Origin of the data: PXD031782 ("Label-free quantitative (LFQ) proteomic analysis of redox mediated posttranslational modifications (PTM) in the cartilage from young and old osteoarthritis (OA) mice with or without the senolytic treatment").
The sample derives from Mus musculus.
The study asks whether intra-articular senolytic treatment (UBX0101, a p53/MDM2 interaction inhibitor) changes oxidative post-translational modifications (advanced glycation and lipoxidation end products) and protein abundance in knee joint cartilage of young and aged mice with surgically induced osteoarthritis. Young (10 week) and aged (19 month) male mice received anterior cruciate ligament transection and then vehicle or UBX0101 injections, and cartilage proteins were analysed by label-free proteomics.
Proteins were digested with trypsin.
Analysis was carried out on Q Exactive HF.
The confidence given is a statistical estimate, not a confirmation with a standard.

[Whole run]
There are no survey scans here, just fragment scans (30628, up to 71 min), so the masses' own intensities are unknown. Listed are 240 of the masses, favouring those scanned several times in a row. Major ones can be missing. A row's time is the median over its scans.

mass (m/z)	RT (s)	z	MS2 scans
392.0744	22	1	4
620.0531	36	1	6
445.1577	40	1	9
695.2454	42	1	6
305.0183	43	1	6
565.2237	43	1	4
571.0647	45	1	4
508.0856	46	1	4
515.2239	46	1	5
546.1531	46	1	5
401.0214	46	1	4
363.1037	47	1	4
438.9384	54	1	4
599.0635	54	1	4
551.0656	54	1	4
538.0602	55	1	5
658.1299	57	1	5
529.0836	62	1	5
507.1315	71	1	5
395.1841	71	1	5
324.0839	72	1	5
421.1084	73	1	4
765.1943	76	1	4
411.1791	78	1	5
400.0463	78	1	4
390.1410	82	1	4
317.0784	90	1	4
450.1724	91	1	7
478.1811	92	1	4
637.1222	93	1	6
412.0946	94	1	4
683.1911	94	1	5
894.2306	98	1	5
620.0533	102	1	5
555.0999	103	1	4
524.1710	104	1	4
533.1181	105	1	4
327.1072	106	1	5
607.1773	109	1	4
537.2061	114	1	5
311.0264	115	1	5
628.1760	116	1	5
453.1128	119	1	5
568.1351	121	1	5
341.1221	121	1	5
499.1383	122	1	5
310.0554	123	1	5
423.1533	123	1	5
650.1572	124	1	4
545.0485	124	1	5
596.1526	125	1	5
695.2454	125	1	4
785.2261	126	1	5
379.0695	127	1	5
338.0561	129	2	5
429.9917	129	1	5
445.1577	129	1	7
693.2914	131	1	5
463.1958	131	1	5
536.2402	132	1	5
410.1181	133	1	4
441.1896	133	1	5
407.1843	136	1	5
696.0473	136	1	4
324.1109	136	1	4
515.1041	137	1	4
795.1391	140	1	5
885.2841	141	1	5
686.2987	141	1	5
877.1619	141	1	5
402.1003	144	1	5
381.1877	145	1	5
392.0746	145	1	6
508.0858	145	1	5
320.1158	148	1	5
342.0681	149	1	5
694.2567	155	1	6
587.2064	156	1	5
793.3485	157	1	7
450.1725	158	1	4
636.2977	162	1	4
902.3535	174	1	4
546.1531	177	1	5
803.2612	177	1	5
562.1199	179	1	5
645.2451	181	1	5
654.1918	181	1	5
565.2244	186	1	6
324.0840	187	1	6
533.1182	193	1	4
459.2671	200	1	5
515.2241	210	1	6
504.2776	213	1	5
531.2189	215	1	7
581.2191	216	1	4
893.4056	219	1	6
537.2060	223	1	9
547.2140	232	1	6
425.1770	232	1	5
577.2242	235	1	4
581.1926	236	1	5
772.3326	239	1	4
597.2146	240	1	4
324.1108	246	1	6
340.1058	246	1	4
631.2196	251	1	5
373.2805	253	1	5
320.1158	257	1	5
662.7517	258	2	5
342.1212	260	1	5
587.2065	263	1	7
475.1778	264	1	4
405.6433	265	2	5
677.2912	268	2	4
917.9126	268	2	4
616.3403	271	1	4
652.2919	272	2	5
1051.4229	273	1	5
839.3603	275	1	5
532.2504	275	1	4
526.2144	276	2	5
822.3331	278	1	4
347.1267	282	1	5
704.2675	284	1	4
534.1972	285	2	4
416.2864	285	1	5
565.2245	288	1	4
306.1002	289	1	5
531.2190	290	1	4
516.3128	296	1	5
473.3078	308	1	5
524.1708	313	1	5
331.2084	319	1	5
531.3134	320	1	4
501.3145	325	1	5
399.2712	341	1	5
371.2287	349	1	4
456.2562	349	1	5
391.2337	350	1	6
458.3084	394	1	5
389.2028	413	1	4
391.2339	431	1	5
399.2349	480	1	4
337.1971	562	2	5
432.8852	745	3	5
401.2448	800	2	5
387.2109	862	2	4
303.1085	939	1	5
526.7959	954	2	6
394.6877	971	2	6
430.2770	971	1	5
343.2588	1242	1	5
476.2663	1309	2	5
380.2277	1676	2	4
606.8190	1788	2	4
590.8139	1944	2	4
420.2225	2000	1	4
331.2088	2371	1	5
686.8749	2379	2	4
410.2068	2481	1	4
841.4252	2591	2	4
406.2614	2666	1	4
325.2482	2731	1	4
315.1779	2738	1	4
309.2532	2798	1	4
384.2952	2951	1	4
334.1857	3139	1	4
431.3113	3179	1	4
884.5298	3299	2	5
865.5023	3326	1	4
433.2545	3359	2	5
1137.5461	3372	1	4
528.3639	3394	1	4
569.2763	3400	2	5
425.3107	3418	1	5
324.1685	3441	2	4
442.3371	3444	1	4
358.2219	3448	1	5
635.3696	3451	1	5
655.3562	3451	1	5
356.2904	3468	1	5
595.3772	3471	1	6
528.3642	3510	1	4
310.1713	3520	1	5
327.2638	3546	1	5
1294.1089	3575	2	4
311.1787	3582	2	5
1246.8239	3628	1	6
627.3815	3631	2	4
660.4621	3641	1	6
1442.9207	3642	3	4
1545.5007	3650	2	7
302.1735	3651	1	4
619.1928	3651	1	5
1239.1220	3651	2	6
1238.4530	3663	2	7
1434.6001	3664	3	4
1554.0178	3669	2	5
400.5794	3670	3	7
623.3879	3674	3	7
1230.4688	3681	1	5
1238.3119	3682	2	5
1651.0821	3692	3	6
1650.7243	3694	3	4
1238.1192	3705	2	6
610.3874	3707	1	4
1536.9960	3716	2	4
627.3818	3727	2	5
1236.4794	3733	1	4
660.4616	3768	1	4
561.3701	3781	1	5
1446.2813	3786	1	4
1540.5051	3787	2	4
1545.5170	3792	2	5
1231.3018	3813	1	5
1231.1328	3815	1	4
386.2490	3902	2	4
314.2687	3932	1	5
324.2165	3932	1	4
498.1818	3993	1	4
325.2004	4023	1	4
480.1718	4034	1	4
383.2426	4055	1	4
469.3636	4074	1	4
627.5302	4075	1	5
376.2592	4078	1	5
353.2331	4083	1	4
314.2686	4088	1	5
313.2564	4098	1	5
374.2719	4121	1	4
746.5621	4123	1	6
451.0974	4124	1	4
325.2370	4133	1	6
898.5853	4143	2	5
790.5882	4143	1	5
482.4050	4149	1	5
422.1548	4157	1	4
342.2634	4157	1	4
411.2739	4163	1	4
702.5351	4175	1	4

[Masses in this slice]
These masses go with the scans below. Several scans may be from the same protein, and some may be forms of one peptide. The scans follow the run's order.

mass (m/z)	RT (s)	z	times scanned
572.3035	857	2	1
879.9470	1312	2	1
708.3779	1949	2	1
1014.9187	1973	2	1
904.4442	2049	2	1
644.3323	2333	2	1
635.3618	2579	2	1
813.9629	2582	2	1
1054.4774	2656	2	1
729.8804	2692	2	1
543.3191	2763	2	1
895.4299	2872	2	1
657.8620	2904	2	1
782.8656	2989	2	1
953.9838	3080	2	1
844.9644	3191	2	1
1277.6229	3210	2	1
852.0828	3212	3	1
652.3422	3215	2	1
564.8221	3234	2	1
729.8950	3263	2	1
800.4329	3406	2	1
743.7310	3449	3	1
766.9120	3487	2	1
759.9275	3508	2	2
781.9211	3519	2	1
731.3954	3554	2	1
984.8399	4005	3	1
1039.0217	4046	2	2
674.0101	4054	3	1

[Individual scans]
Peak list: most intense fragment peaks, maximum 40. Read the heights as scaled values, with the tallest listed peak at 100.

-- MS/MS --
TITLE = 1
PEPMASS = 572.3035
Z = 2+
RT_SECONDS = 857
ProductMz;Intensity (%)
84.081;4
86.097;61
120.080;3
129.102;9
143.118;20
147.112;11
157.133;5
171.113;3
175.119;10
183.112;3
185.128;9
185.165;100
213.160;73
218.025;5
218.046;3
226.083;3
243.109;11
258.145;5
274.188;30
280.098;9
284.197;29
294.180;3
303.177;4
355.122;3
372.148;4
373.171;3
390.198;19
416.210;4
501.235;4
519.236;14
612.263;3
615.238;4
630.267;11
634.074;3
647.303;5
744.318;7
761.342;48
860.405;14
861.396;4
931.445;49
First choice: VLAVNQENEK (prob. 0.99)
Peak annotations:
84.081 → immonium K-NH3
86.097 → immonium L/I
129.102 → y1-H2O
143.118 → internal-AV-CO
147.112 → y1
157.133 → internal-LA-CO
171.113 → internal-AV
185.128 → internal-LA
185.165 → a2
213.160 → b2
243.109 → internal-NQ
258.145 → y2-H2O
284.197 → b3
372.148 → internal-NQE
373.171 → y3-NH3
390.198 → y3
501.235 → y4-H2O
519.236 → y4
630.267 → y5-NH3
647.303 → y5
744.318 → y6-NH3
761.342 → y6
860.405 → y7
931.445 → y8

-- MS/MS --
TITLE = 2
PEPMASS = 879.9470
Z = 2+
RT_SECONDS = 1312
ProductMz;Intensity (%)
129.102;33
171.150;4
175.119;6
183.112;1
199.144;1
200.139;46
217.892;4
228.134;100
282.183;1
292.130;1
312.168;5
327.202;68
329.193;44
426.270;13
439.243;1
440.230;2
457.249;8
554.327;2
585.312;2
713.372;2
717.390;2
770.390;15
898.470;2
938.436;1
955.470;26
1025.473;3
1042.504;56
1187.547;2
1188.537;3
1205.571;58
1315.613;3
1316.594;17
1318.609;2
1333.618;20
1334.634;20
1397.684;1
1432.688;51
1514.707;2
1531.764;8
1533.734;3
First choice: (cam)-VAVVQYSGQGQQQPGR (prob. 0.70)
Peak annotations:
129.102 → a1
171.150 → internal-VV-CO
175.119 → y1
199.144 → internal-VV
200.139 → a2
228.134 → b2
292.130 → internal-QY
312.168 → y3-NH3
327.202 → b3
329.193 → y3
426.270 → b4
439.243 → y4-H2O
440.230 → y4-NH3
457.249 → y4
554.327 → b5
585.312 → y5
713.372 → y6
717.390 → b6
770.390 → y7
938.436 → y9-NH3
955.470 → y9
1025.473 → y10-NH3
1042.504 → y10
1187.547 → y11-H2O
1188.537 → y11-NH3
1205.571 → y11
1315.613 → y12-H2O
1316.594 → y12-NH3
1333.618 → y12
1432.688 → y13
1531.764 → y14

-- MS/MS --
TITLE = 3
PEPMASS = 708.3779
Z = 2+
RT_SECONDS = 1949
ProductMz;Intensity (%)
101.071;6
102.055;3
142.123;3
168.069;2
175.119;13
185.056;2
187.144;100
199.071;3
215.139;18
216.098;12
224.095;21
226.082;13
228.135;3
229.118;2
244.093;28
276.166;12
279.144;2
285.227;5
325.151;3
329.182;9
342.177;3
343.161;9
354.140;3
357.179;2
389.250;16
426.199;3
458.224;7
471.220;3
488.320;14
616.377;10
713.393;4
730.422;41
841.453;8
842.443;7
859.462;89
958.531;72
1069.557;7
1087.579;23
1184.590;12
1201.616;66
First choice: TINEVENQVLTR (prob. 0.99)
Peak annotations:
101.071 → immonium Q
102.055 → immonium E
175.119 → y1
187.144 → a2
215.139 → b2
216.098 → internal-NE-CO
226.082 → internal-NE-H2O
228.135 → internal-IN
229.118 → internal-EV
244.093 → internal-NE
276.166 → y2
325.151 → internal-NEV-H2O
329.182 → b3
342.177 → internal-NQV
343.161 → internal-NEV
357.179 → internal-INE
389.250 → y3
458.224 → b4
471.220 → internal-VENQ
488.320 → y4
616.377 → y5
713.393 → y6-NH3
730.422 → y6
841.453 → y7-H2O
842.443 → y7-NH3
859.462 → y7
958.531 → y8
1069.557 → y9-H2O
1087.579 → y9
1184.590 → y10-NH3
1201.616 → y10

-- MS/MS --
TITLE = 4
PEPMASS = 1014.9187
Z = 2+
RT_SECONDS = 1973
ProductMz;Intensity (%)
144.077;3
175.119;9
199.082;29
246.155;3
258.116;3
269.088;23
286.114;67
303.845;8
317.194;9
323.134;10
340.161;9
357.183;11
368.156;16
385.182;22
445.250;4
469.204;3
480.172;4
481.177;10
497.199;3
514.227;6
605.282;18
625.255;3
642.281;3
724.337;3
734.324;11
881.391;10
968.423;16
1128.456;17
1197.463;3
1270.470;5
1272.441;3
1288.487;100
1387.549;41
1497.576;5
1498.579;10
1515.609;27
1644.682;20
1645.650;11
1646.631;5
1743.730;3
First choice: (cam)-NNVEQVC(cam)C(cam)SFEC(cam)QAAR (prob. 0.25)
Peak annotations:
144.077 → a1
175.119 → y1
246.155 → y2
258.116 → a2
269.088 → b2-NH3
286.114 → b2
317.194 → y3
357.183 → a3
368.156 → b3-NH3
385.182 → b3
445.250 → y4
497.199 → b4-NH3
514.227 → b4
605.282 → y5
625.255 → b5-NH3
642.281 → b5
734.324 → y6
881.391 → y7
968.423 → y8
1128.456 → y9
1270.470 → y10-H2O
1288.487 → y10
1387.549 → y11
1498.579 → y12-NH3
1515.609 → y12
1743.730 → y14

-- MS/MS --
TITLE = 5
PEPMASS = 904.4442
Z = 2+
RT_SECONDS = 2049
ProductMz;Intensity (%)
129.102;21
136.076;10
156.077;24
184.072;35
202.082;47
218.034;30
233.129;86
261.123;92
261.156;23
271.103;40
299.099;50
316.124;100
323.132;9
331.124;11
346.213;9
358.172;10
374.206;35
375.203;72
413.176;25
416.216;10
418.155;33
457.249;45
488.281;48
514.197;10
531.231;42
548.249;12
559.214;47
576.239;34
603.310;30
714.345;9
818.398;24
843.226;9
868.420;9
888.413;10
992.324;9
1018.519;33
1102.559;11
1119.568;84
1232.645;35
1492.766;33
First choice: (cam)-SGNPYITLSSQDINNK (prob. 0.70)
Peak annotations:
129.102 → y1-H2O
136.076 → immonium Y
184.072 → b2-H2O
202.082 → b2
233.129 → internal-PY-CO
261.123 → internal-PY
261.156 → y2
299.099 → b3-NH3
316.124 → b3
331.124 → internal-SQD
358.172 → y3-NH3
374.206 → internal-PYI
375.203 → y3
413.176 → b4
416.216 → internal-LSSQ
418.155 → internal-SSQD
488.281 → y4
548.249 → a5
559.214 → b5-NH3
576.239 → b5
603.310 → y5
714.345 → y6-NH3
818.398 → y7
888.413 → y8-NH3
1018.519 → y9
1119.568 → y10
1232.645 → y11
1492.766 → y13

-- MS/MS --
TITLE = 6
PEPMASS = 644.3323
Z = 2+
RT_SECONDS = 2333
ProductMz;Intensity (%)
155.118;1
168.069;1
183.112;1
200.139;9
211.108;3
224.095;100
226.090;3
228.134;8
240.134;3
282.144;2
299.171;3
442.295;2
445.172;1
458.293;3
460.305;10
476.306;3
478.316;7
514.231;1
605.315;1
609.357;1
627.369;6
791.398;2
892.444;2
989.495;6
First choice: NLAPTWEELSK (prob. 0.99)
Peak annotations:
200.139 → a2
211.108 → b2-NH3
228.134 → b2
282.144 → b3-NH3
299.171 → b3
605.315 → y5
791.398 → y6
892.444 → y7
989.495 → y8

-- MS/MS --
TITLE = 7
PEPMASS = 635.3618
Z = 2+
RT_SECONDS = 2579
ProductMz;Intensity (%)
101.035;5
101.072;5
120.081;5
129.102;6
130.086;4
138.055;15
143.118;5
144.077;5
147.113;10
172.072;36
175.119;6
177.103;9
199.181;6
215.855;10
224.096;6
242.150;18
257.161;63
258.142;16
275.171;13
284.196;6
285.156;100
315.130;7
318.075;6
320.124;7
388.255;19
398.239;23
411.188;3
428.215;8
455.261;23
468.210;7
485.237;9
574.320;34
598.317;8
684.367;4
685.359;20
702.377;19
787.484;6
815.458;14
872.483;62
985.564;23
First choice: (carb)-GAILGIQGEIQK (prob. 0.90)
Peak annotations:
101.035 → b1
101.072 → immonium Q
129.102 → y1-H2O
130.086 → y1-NH3
144.077 → a2
147.113 → y1
172.072 → b2
242.150 → internal-IQ
257.161 → a3
258.142 → y2-NH3
275.171 → y2
284.196 → internal-ILG
285.156 → b3
315.130 → internal-QGE
388.255 → y3
398.239 → b4
428.215 → internal-IQGE
455.261 → b5
574.320 → y5
684.367 → y6-H2O
702.377 → y6
815.458 → y7
872.483 → y8
985.564 → y9

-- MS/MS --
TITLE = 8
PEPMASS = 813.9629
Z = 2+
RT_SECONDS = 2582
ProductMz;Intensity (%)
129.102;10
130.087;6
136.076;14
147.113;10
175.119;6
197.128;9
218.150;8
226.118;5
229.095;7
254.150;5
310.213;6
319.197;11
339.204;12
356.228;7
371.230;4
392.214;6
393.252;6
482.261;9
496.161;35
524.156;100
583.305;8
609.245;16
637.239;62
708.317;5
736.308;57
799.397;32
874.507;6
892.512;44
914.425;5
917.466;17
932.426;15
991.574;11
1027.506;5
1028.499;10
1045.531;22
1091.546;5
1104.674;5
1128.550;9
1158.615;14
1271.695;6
First choice: unassigned

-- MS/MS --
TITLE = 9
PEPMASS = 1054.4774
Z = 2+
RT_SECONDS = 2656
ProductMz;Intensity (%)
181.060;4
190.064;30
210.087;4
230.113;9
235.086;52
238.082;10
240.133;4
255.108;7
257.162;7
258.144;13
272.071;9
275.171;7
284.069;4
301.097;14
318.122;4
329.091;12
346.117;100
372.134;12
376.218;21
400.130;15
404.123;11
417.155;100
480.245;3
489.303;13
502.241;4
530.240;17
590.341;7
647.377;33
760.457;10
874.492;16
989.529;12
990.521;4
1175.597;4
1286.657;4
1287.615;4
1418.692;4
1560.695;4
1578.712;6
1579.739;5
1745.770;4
First choice: (cam)-C(cam)QAIC(cam)DQWDNLGTLTQK (prob. 0.70)
Peak annotations:
190.064 → a1
230.113 → internal-TQ
257.162 → y2-H2O
258.144 → y2-NH3
275.171 → y2
318.122 → a2
329.091 → b2-NH3
346.117 → b2
376.218 → y3
400.130 → b3-NH3
404.123 → internal-C(cam)DQ
417.155 → b3
489.303 → y4
502.241 → a4
530.240 → b4
647.377 → y6
760.457 → y7
874.492 → y8
989.529 → y9
1175.597 → y10
1418.692 → y12
1560.695 → y13-H2O
1578.712 → y13

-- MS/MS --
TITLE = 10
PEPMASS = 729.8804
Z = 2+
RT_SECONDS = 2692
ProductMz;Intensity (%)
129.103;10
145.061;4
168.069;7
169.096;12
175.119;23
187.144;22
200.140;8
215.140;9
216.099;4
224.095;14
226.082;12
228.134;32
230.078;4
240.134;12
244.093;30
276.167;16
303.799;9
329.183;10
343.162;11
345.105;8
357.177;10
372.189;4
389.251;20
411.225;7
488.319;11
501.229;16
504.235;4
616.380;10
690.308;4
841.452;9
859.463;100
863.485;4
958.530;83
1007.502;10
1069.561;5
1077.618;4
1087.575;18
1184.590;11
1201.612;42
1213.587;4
Relative to scan 3, the neutral mass is about 43.01 Da heavier. Recurring here: scan 3's y2, y3, y4, y5, y7, y8, y9 and y10. Shifted by that mass: that scan's b3 to 372.189, b4 to 501.229.
First choice: (carb)-TINEVENQVLTR (prob. 0.90)
Peak annotations:
145.061 → b1
175.119 → y1
187.144 → internal-LT-CO
200.140 → internal-IN-CO
215.140 → internal-LT
216.099 → internal-NE-CO
226.082 → internal-NE-H2O
228.134 → internal-IN
240.134 → b2-H2O
244.093 → internal-NE
276.167 → y2
343.162 → internal-NEV
357.177 → internal-INE
372.189 → b3
389.251 → y3
488.319 → y4
501.229 → b4
616.380 → y5
841.452 → y7-H2O
859.463 → y7
958.530 → y8
1069.561 → y9-H2O
1087.575 → y9
1184.590 → y10-NH3
1201.612 → y10

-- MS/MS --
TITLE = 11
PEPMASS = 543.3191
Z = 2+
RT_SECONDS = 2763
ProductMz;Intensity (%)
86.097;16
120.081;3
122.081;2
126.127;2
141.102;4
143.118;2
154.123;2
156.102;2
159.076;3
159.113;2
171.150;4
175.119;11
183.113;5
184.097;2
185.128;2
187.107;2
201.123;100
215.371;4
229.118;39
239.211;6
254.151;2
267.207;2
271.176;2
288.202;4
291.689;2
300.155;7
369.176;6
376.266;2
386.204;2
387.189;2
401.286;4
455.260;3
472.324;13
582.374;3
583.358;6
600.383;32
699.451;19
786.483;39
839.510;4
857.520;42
First choice: DLASVQALLR (prob. 0.99)
Peak annotations:
86.097 → immonium L/I
159.076 → internal-AS
159.113 → internal-SV-CO
175.119 → y1
185.128 → internal-LA
187.107 → internal-SV
201.123 → a2
229.118 → b2
271.176 → y2-NH3
288.202 → y2
300.155 → b3
369.176 → b4-H2O
386.204 → internal-ASVQ
387.189 → b4
401.286 → y3
472.324 → y4
583.358 → y5-NH3
600.383 → y5
699.451 → y6
786.483 → y7
839.510 → y8-H2O
857.520 → y8

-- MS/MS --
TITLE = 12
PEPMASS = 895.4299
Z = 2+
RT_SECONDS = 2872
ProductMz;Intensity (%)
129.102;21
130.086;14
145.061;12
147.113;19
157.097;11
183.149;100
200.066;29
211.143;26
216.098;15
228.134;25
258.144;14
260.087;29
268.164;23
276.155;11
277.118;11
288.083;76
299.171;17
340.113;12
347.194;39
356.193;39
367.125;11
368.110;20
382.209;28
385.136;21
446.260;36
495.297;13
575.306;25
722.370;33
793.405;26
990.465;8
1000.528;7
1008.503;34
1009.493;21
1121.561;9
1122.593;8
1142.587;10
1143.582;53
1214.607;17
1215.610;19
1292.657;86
First choice: (cam)-DDPIGNLNTAFEVAEK (prob. 0.70)
Peak annotations:
129.102 → y1-H2O
130.086 → y1-NH3
145.061 → a1
147.113 → y1
183.149 → internal-PI-CO
211.143 → internal-PI
216.098 → internal-NT
228.134 → internal-NL
258.144 → y2-H2O
260.087 → a2
268.164 → internal-PIG
276.155 → y2
277.118 → internal-FE
288.083 → b2
347.194 → y3
367.125 → b3-H2O
382.209 → internal-PIGN
385.136 → b3
446.260 → y4
495.297 → internal-PIGNL
575.306 → y5
722.370 → y6
793.405 → y7
1008.503 → y9
1292.657 → y12

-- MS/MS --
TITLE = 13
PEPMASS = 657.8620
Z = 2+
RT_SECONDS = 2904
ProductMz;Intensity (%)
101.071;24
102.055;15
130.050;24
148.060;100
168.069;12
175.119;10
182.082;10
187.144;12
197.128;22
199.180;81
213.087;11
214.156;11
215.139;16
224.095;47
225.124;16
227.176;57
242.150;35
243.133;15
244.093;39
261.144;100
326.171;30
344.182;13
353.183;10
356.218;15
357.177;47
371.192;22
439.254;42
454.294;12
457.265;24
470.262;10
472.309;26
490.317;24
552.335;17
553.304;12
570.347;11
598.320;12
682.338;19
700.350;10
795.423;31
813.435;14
First choice: LLETIDQLQLE (prob. 0.99)
Peak annotations:
101.071 → immonium Q
102.055 → immonium E
130.050 → y1-H2O
148.060 → y1
187.144 → internal-TI-CO
197.128 → internal-TI-H2O
199.180 → a2
214.156 → internal-QL-CO
215.139 → internal-TI
227.176 → b2
242.150 → internal-QL
243.133 → y2-H2O
244.093 → internal-DQ
261.144 → y2
326.171 → internal-LET-H2O
344.182 → internal-LET
356.218 → b3
357.177 → internal-IDQ
371.192 → y3-H2O
439.254 → b4-H2O
457.265 → b4
470.262 → internal-IDQL
552.335 → b5-H2O
570.347 → b5
795.423 → b7-H2O
813.435 → b7

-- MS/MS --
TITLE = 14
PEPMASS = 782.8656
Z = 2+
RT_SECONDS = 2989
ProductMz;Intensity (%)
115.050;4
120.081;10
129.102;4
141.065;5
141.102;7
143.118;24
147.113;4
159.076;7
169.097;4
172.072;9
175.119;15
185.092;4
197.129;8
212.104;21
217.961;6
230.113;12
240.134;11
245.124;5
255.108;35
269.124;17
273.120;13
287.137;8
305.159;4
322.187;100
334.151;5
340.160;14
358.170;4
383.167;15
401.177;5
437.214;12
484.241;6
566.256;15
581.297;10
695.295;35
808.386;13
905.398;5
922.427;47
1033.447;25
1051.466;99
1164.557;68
First choice: (carb)-AGTQIENIEEDFR (prob. 0.85)
Peak annotations:
115.050 → b1
120.081 → immonium F
141.065 → internal-GT-H2O
159.076 → internal-GT
172.072 → b2
175.119 → y1
212.104 → internal-TQ-H2O
230.113 → internal-TQ
245.124 → a3
255.108 → b3-H2O
269.124 → internal-GTQ-H2O
273.120 → b3
287.137 → internal-GTQ
305.159 → y2-NH3
322.187 → y2
383.167 → b4-H2O
401.177 → b4
437.214 → y3
566.256 → y4
695.295 → y5
808.386 → y6
905.398 → y7-NH3
922.427 → y7
1051.466 → y8
1164.557 → y9

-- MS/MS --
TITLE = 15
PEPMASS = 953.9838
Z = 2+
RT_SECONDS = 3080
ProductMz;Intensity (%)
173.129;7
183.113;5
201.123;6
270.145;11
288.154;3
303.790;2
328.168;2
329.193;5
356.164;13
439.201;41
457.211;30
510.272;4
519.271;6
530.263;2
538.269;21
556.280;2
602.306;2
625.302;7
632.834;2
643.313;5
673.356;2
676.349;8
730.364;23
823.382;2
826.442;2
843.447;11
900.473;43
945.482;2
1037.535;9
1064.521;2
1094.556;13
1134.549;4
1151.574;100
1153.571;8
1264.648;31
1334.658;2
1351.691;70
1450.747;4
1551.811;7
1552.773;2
First choice: C(pyrocam)LVTVSIGGHGLGAC(cam)LGPR (prob. 0.70)
Peak annotations:
173.129 → internal-VT-CO
183.113 → internal-VT-H2O
201.123 → internal-VT
270.145 → internal-TVS-H2O
288.154 → internal-TVS
328.168 → a3
329.193 → y3
356.164 → b3
439.201 → b4-H2O
457.211 → b4
519.271 → y10^2
538.269 → b5-H2O
556.280 → b5
602.306 → y5
625.302 → b6-H2O
632.834 → y13^2
643.313 → b6
673.356 → y6
676.349 → y14^2
730.364 → y7
843.447 → y8
900.473 → y9
945.482 → p-NH3^2
1037.535 → y10
1064.521 → b11
1094.556 → y11
1134.549 → y12-NH3
1151.574 → y12
1264.648 → y13
1334.658 → y14-NH3
1351.691 → y14
1450.747 → y15
1551.811 → y16

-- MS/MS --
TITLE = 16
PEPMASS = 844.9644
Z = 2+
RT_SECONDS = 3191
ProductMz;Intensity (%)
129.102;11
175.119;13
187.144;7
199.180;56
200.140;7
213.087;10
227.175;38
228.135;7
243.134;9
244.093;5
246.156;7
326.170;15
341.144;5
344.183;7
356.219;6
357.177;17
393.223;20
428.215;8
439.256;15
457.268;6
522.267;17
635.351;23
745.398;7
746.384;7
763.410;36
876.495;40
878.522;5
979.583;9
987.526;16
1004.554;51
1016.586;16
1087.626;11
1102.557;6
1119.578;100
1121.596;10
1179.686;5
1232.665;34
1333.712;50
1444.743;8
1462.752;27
Compared with scan 13, the neutral mass is about 374.20 Da heavier. Recurring here: that scan's b2, b3 and b4. Moved by the same mass: scan 13's y1 to 522.267 (y4 here), y2 to 635.351 (y5 here).
First choice: LLETIDQLQLEFAR (prob. 0.99)
Peak annotations:
175.119 → y1
199.180 → a2
227.175 → b2
243.134 → internal-LE
244.093 → internal-DQ
246.156 → y2
326.170 → internal-LET-H2O
344.183 → internal-LET
356.219 → b3
357.177 → internal-IDQ
393.223 → y3
439.256 → b4-H2O
457.268 → b4
522.267 → y4
635.351 → y5
745.398 → y6-H2O
746.384 → y6-NH3
763.410 → y6
876.495 → y7
987.526 → y8-NH3
1004.554 → y8
1102.557 → y9-NH3
1119.578 → y9
1232.665 → y10
1333.712 → y11
1444.743 → y12-H2O
1462.752 → y12

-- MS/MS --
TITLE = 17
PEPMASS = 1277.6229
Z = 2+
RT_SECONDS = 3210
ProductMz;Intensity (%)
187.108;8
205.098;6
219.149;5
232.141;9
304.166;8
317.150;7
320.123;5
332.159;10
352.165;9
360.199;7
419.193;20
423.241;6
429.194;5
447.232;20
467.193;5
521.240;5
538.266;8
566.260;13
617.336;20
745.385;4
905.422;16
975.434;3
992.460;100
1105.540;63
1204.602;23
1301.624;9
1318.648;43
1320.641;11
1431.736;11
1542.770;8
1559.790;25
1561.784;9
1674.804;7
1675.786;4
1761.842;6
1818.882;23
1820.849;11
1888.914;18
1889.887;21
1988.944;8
First choice: DVFGFVAGSDQLNVISC(cam)QGLSQGR (prob. 0.99)
Peak annotations:
187.108 → a2
205.098 → internal-FG
232.141 → y2
304.166 → internal-VFG
352.165 → internal-FGF
360.199 → y3
419.193 → b4
447.232 → y4
538.266 → a5
566.260 → b5
617.336 → y6
745.385 → y7
905.422 → y8
975.434 → y9-NH3
992.460 → y9
1105.540 → y10
1204.602 → y11
1301.624 → y12-NH3
1318.648 → y12
1431.736 → y13
1542.770 → y14-NH3
1559.790 → y14
1674.804 → y15
1761.842 → y16
1818.882 → y17
1889.887 → y18
1988.944 → y19

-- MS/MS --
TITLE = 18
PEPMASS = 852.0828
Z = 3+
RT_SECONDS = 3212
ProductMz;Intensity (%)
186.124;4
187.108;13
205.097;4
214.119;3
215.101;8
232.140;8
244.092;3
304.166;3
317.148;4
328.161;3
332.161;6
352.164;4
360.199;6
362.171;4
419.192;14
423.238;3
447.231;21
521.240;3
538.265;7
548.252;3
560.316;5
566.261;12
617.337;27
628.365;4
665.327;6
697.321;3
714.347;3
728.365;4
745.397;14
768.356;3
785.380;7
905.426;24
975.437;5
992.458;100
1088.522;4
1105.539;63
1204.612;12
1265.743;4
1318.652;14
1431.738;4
The same neutral mass as scan 17, in a different charge state and at about the same time. Recurring here: scan 17's y6, y7, y8, y9, y10, y11, y12 and y13.
First choice: DVFGFVAGSDQLNVISC(cam)QGLSQGR (prob. 0.99)
Peak annotations:
186.124 → internal-NV-CO
187.108 → a2
205.097 → internal-FG
214.119 → internal-NV
215.101 → b2
232.140 → y2
244.092 → internal-DQ
304.166 → internal-VFG
352.164 → internal-FGF
360.199 → y3
362.171 → b3
419.192 → b4
447.231 → y4
538.265 → a5
548.252 → b5-H2O
560.316 → y5
566.261 → b5
617.337 → y6
665.327 → b6
728.365 → y7-NH3
745.397 → y7
905.426 → y8
975.437 → y9-NH3
992.458 → y9
1088.522 → y10-NH3
1105.539 → y10
1204.612 → y11
1318.652 → y12
1431.738 → y13

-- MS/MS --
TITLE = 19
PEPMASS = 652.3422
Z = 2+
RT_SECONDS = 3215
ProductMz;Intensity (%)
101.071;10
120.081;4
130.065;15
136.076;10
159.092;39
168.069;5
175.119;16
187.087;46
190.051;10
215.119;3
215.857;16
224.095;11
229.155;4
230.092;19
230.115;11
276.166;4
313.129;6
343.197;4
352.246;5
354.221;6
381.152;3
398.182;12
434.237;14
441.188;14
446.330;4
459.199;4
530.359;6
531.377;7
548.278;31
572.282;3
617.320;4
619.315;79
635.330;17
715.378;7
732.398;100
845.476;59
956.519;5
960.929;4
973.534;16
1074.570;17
First choice: (carb)-WTQLLANSATR (prob. 0.90)
Peak annotations:
101.071 → immonium Q
159.092 → immonium W
175.119 → y1
230.092 → b1
230.115 → internal-TQ
276.166 → y2
313.129 → b2-H2O
343.197 → internal-TQL
434.237 → y4
441.188 → b3-H2O
459.199 → b3
548.278 → y5
572.282 → b4
619.315 → y6
715.378 → y7-NH3
732.398 → y7
845.476 → y8
956.519 → y9-NH3
973.534 → y9

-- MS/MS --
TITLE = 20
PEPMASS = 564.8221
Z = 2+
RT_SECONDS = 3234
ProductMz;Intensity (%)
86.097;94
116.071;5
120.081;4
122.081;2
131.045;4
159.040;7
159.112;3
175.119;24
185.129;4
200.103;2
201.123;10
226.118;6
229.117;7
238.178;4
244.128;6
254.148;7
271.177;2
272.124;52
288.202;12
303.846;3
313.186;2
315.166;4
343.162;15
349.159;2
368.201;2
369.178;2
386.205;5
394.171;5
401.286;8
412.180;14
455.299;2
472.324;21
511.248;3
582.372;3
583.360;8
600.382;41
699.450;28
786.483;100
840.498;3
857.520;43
Compared with scan 11, this peptide measures about 43.01 Da heavier. Shared peaks include scan 11's y1, y2, y3, y4, y5, y6, y7 and y8. Moved by the same mass: that scan's b2 to 272.124, b3 to 343.162.
First choice: (carb)-DLASVQALLR (prob. 0.85)
Peak annotations:
86.097 → immonium L/I
131.045 → a1
159.040 → b1
175.119 → y1
185.129 → internal-LA
200.103 → internal-QA
244.128 → a2
271.177 → y2-NH3
272.124 → b2
288.202 → y2
313.186 → internal-QAL
315.166 → a3
343.162 → b3
386.205 → internal-ASVQ
401.286 → y3
412.180 → b4-H2O
455.299 → y4-NH3
472.324 → y4
511.248 → b5-H2O
583.360 → y5-NH3
600.382 → y5
699.450 → y6
786.483 → y7
840.498 → y8-NH3
857.520 → y8

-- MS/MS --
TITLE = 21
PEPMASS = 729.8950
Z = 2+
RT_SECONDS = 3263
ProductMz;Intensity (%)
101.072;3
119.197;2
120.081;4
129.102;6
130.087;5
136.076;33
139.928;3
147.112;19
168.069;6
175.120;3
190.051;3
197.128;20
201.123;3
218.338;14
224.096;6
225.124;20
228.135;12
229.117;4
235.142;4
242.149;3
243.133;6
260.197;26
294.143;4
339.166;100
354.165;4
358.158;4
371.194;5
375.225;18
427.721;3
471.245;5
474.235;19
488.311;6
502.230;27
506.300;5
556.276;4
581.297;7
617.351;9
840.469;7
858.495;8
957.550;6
First choice: (pyro)-QLNYVQLEIDIK (prob. 0.99)
Peak annotations:
101.072 → immonium Q
129.102 → y1-H2O
130.087 → y1-NH3
136.076 → immonium Y
147.112 → y1
197.128 → a2
201.123 → internal-ID-CO
225.124 → b2
228.135 → internal-LN
229.117 → internal-ID
242.149 → internal-QL
243.133 → internal-LE
260.197 → y2
339.166 → b3
358.158 → internal-EID
371.194 → internal-QLE
375.225 → y3
471.245 → internal-LEID
474.235 → a4
488.311 → y4
502.230 → b4
617.351 → y5
858.495 → y7

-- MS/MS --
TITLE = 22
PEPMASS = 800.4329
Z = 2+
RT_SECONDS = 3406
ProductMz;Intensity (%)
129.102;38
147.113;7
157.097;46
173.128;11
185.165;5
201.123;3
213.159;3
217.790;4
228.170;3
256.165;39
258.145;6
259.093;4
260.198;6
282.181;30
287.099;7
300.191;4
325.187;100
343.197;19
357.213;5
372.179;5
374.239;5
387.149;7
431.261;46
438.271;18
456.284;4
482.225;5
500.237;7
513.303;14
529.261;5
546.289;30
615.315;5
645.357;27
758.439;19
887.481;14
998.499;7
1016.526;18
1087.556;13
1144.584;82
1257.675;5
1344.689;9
First choice: (carb)-LVSIGAEEIVDGNLK (prob. 0.90)
Peak annotations:
129.102 → a1
147.113 → y1
157.097 → b1
173.128 → internal-SI-CO
185.165 → internal-IV-CO
201.123 → internal-SI
213.159 → internal-IV
228.170 → a2
256.165 → b2
258.145 → internal-SIG
259.093 → internal-EE
260.198 → y2
282.181 → internal-VSI-H2O
287.099 → internal-DGN
300.191 → internal-VSI
325.187 → b3-H2O
343.197 → b3
357.213 → y3-NH3
372.179 → internal-EEI
374.239 → y3
387.149 → internal-GAEE
431.261 → y4
438.271 → b4-H2O
456.284 → b4
513.303 → b5
529.261 → y5-NH3
546.289 → y5
645.357 → y6
758.439 → y7
887.481 → y8
1016.526 → y9
1087.556 → y10
1144.584 → y11
1257.675 → y12
1344.689 → y13

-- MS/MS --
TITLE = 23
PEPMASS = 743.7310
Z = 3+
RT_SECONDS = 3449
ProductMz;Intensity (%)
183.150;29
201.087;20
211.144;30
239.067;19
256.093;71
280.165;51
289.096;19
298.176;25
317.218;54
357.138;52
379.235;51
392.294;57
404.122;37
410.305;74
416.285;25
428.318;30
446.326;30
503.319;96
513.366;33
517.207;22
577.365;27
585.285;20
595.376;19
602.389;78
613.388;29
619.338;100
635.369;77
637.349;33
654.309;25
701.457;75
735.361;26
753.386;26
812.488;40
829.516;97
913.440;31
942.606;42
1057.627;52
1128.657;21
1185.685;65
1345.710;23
First choice: (cam)-DTTPLSVLC(cam)GADIQVVSVGIK (prob. 0.60); alternatively D(cam)TTPLSVLC(cam)GADIQVVSVGIK (prob. 0.10)
The peaks do not settle the modification site.
Peak annotations for the leading candidate:
183.150 → internal-PL-CO
211.144 → internal-PL
256.093 → b2-H2O
280.165 → internal-PLS-H2O
289.096 → internal-C(cam)GA
298.176 → internal-PLS
317.218 → y3
357.138 → b3-H2O
404.122 → internal-C(cam)GAD
416.285 → y4
503.319 → y5
585.285 → b5
602.389 → y6
654.309 → b6-H2O
701.457 → y7
753.386 → b7-H2O
812.488 → y8-NH3
829.516 → y8
942.606 → y9
1057.627 → y10
1128.657 → y11
1185.685 → y12
1345.710 → y13

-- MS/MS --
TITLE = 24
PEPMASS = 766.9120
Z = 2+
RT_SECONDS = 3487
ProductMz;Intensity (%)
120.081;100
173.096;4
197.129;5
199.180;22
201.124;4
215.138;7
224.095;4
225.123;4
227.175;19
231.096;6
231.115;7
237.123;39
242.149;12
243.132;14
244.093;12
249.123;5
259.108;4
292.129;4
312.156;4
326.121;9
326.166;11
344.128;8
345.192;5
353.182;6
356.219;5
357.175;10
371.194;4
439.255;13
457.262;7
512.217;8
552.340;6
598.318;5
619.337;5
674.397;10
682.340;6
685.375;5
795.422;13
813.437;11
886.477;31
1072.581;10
Against scan 16, this peptide measures about 156.10 Da lighter. The peaks in common include scan 16's b2, b3 and b4. Shifted by that mass: that scan's y3 to 237.123 (y2 here).
First choice: LLETIDQLQLEFA (prob. 0.99)
Peak annotations:
120.081 → immonium F
197.129 → internal-TI-H2O
199.180 → a2
215.138 → internal-TI
225.123 → internal-LE-H2O
227.175 → b2
231.096 → internal-ET
237.123 → y2
242.149 → internal-QL
243.132 → internal-LE
244.093 → internal-DQ
353.182 → internal-QLE-H2O
356.219 → b3
357.175 → internal-IDQ
371.194 → internal-QLE
439.255 → b4-H2O
457.262 → b4
552.340 → b5-H2O
685.375 → b6
795.422 → b7-H2O
813.437 → b7

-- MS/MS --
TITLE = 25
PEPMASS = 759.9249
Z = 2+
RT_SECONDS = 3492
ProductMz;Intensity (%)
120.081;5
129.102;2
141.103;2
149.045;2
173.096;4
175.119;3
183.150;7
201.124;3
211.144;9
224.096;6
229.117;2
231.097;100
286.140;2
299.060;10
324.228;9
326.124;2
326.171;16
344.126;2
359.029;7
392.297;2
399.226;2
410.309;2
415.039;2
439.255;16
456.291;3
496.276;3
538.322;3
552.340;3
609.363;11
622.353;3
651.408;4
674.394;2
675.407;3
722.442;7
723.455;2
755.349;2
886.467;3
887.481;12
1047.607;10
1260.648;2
First choice: LPIIDVAPLDIGAPD (prob. 0.98)
Peak annotations:
183.150 → a2
201.124 → internal-ID-CO
211.144 → b2
229.117 → internal-ID
231.097 → y2
286.140 → internal-DVA
324.228 → b3
326.171 → internal-PLD
399.226 → internal-IDVA
439.255 → internal-PIID
496.276 → internal-PLDIG
538.322 → internal-PIIDV
552.340 → b5
609.363 → internal-PIIDVA
651.408 → b6
722.442 → b7
1047.607 → b10

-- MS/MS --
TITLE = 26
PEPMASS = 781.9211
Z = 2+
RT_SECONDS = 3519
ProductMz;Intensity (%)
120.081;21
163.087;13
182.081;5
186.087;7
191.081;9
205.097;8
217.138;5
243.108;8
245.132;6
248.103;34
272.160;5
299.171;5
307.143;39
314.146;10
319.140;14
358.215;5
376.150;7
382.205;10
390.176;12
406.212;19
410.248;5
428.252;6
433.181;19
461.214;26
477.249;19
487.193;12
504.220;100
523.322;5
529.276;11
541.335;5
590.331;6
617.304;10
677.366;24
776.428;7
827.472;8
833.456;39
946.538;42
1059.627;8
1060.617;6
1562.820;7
First choice: (carb)-FGANAILGVSLAVC(cam)K (prob. 0.90)
Peak annotations:
120.081 → immonium F
163.087 → a1
186.087 → internal-AN
191.081 → b1
243.108 → internal-GAN
248.103 → b2
272.160 → internal-SLA
299.171 → internal-NAI
307.143 → y2
314.146 → internal-GANA
319.140 → b3
406.212 → y3
433.181 → b4
477.249 → y4
487.193 → b5-NH3
504.220 → b5
590.331 → y5
617.304 → b6
677.366 → y6
776.428 → y7
833.456 → y8
946.538 → y9
1059.627 → y10

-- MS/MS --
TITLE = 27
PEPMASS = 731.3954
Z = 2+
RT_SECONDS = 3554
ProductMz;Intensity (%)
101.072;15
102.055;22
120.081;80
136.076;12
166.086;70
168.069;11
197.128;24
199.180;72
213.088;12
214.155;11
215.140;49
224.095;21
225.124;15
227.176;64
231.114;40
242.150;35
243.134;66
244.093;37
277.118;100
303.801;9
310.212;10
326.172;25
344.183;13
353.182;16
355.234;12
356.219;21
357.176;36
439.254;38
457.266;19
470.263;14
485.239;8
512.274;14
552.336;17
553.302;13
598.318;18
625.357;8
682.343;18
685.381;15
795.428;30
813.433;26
Relative to scan 24, this peptide measures about 71.03 Da lighter. Shared peaks include scan 24's b2, b3, b4, b6 and b7. Shifted by that mass: that scan's y2 to 166.086 (y1 here).
First choice: LLETIDQLQLEF (prob. 0.99)
Peak annotations:
101.072 → immonium Q
102.055 → immonium E
120.081 → immonium F
166.086 → y1
197.128 → internal-TI-H2O
199.180 → a2
214.155 → internal-QL-CO
215.140 → internal-TI
225.124 → internal-LE-H2O
227.176 → b2
242.150 → internal-QL
243.134 → internal-LE
244.093 → internal-DQ
277.118 → y2-H2O
326.172 → internal-LET-H2O
344.183 → internal-LET
355.234 → internal-LQL
356.219 → b3
357.176 → internal-IDQ
439.254 → b4-H2O
457.266 → b4
470.263 → internal-IDQL
485.239 → internal-DQLQ
552.336 → b5-H2O
685.381 → b6
795.428 → b7-H2O
813.433 → b7

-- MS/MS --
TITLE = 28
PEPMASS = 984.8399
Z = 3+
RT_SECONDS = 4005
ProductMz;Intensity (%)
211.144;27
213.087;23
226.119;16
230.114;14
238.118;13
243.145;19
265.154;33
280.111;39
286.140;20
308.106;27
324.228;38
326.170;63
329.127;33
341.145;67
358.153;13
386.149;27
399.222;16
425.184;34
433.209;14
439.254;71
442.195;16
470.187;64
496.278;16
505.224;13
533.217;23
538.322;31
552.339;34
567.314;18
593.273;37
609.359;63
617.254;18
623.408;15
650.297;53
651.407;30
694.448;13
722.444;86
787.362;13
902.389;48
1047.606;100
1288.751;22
Compared with scan 25, the neutral mass is about 1433.66 Da heavier. Shared peaks include that scan's b2, b3, b5, b6, b7 and b10.
First choice: LPIIDVAPLDIGAPDQEFGLDIGPAC(cam)FV (prob. 0.90)
Peak annotations:
211.144 → b2
226.119 → internal-GAP
265.154 → y2
286.140 → internal-DVA
324.228 → b3
326.170 → internal-PLD
329.127 → internal-PAC(cam)
341.145 → internal-PDQ
386.149 → internal-GPAC(cam)
399.222 → internal-IDVA
425.184 → y3
433.209 → internal-FGLD
439.254 → internal-PIID
470.187 → internal-PDQE
496.278 → internal-PLDIG
538.322 → internal-PIIDV
552.339 → b5
567.314 → internal-PLDIGA
593.273 → y5
609.359 → internal-PIIDVA
617.254 → internal-PDQEF
623.408 → a6
650.297 → y6
651.407 → b6
694.448 → a7
722.444 → b7
1047.606 → b10
1288.751 → b13

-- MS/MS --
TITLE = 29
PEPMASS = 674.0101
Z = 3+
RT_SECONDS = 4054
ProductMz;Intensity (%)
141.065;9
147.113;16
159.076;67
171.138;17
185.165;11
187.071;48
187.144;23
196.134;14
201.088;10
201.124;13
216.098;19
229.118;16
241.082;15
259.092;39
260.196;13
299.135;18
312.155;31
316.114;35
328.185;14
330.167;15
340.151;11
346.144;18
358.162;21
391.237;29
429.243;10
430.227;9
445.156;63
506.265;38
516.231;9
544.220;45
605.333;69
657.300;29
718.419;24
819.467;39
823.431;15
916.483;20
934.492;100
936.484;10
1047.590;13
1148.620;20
First choice: DAEEVISQTIDTIVDMIK (prob. 0.99)
Peak annotations:
147.113 → y1
159.076 → a2
187.071 → b2
201.088 → internal-AE
201.124 → internal-IS
216.098 → internal-SQ
229.118 → internal-EV
241.082 → internal-EE-H2O
259.092 → internal-EE
260.196 → y2
312.155 → internal-TID-H2O
316.114 → b3
328.185 → internal-IVD
330.167 → internal-TID
340.151 → internal-EEV-H2O
346.144 → internal-VDM
358.162 → internal-EEV
391.237 → y3
430.227 → internal-ISQT
445.156 → b4
506.265 → y4
516.231 → a5
544.220 → b5
605.333 → y5
657.300 → b6
718.419 → y6
819.467 → y7
916.483 → y8-H2O
934.492 → y8
1148.620 → y10

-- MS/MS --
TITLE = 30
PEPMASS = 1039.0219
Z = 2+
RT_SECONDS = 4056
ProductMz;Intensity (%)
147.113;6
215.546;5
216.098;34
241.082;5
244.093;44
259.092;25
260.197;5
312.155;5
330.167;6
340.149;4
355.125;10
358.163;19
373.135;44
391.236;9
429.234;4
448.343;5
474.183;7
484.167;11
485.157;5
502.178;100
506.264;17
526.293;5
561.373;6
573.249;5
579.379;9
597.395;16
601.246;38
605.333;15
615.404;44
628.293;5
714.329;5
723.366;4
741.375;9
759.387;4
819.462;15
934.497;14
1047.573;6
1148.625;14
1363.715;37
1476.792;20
Against scan 29, the neutral mass is about 57.02 Da heavier. The peaks in common include scan 29's y1, y2, y3, y4, y5, y7, y8 and y10. Moved by the same mass: scan 29's b2 to 244.093, b3 to 373.135, b4 to 502.178, b5 to 601.246, b6 to 714.329.
First choice: (cam)-DAEEVISQTIDTIVDMIK (prob. 0.70)
Peak annotations:
147.113 → y1
216.098 → a2
241.082 → internal-EE-H2O
244.093 → b2
259.092 → internal-EE
260.197 → y2
312.155 → internal-TID-H2O
330.167 → internal-TID
340.149 → internal-EEV-H2O
355.125 → b3-H2O
358.163 → internal-EEV
373.135 → b3
391.236 → y3
429.234 → internal-EVIS
474.183 → a4
484.167 → b4-H2O
502.178 → b4
506.264 → y4
573.249 → a5
601.246 → b5
605.333 → y5
714.329 → b6
819.462 → y7
934.497 → y8
1047.573 → y9
1148.625 → y10
1363.715 → y12
1476.792 → y13

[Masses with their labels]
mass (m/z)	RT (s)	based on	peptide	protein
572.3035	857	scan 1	VLAVNQENEK	Actn3
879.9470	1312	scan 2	(cam)-VAVVQYSGQGQQQPGR (uncertain)	Col6a1, if the peptide is right
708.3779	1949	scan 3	TINEVENQVLTR	Actn3
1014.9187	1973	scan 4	(cam)-NNVEQVC(cam)C(cam)SFEC(cam)QAAR (only a guess)	Col6a1, if the peptide is right
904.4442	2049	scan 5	(cam)-SGNPYITLSSQDINNK (uncertain)	Actn3, if the peptide is right
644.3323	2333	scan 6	NLAPTWEELSK	Txndc5
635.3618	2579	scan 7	(carb)-GAILGIQGEIQK	Actn3
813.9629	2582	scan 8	unassigned	-
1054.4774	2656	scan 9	(cam)-C(cam)QAIC(cam)DQWDNLGTLTQK (uncertain)	Actn3, if the peptide is right
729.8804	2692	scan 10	(carb)-TINEVENQVLTR	Actn3
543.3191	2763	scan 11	DLASVQALLR	Sptan1
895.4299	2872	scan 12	(cam)-DDPIGNLNTAFEVAEK (uncertain)	Actn3, if the peptide is right
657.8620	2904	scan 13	LLETIDQLQLE	Actn3
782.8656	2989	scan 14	(carb)-AGTQIENIEEDFR	Actn3 (or a close relative)
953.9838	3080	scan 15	C(pyrocam)LVTVSIGGHGLGAC(cam)LGPR (uncertain)	Flnc, if the peptide is right
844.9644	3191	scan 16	LLETIDQLQLEFAR	Actn3
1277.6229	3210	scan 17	DVFGFVAGSDQLNVISC(cam)QGLSQGR	Col6a1
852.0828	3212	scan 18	DVFGFVAGSDQLNVISC(cam)QGLSQGR	Col6a1
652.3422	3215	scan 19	(carb)-WTQLLANSATR	Sptan1
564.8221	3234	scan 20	(carb)-DLASVQALLR	Sptan1
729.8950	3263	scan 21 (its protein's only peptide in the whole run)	(pyro)-QLNYVQLEIDIK	Twf1 (rests on one peptide)
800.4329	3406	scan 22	(carb)-LVSIGAEEIVDGNLK	Actn3
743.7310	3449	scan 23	(cam)-DTTPLSVLC(cam)GADIQVVSVGIK (uncertain)	Col6a1, if the peptide is right
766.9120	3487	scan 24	LLETIDQLQLEFA	Actn3
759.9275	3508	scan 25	LPIIDVAPLDIGAPD	Col1a1
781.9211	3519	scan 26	(carb)-FGANAILGVSLAVC(cam)K	Eno1 (or a close relative)
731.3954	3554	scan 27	LLETIDQLQLEF	Actn3
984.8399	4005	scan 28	LPIIDVAPLDIGAPDQEFGLDIGPAC(cam)FV	Col1a1
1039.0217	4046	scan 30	(cam)-DAEEVISQTIDTIVDMIK (uncertain)	Col6a1, if the peptide is right
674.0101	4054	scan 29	DAEEVISQTIDTIVDMIK	Col6a1

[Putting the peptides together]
- Scans 1, 3, 7, 10, 13, 14, 16, 22, 24 and 27: 9 peptides of Alpha-actinin-3 (Actn3, O88990). These scans cover residues 61-73, 120-134, 278-287, 516-529, 579-590 and 740-751 of its 900 residues. 1 of the peptides could also come from a close relative. Scans 5, 9 and 12 may belong here too.
- Scans 11, 19 and 20: 2 peptides of Spectrin alpha chain, non-erythrocytic 1 (Sptan1, P16546). These scans cover residues 286-295 and 2065-2075 of its 2472 residues.
- Scans 17, 18 and 29: 2 peptides of Collagen alpha-1(VI) chain (Col6a1, Q04857). These scans cover residues 222-239 and 757-780 of its 1025 residues. Scans 2, 4, 23 and 30 may belong here too.
- Scans 25 and 28: 2 peptides of Collagen alpha-1(I) chain (Col1a1, P11087). These scans cover residues 1426-1453 of its 1453 residues.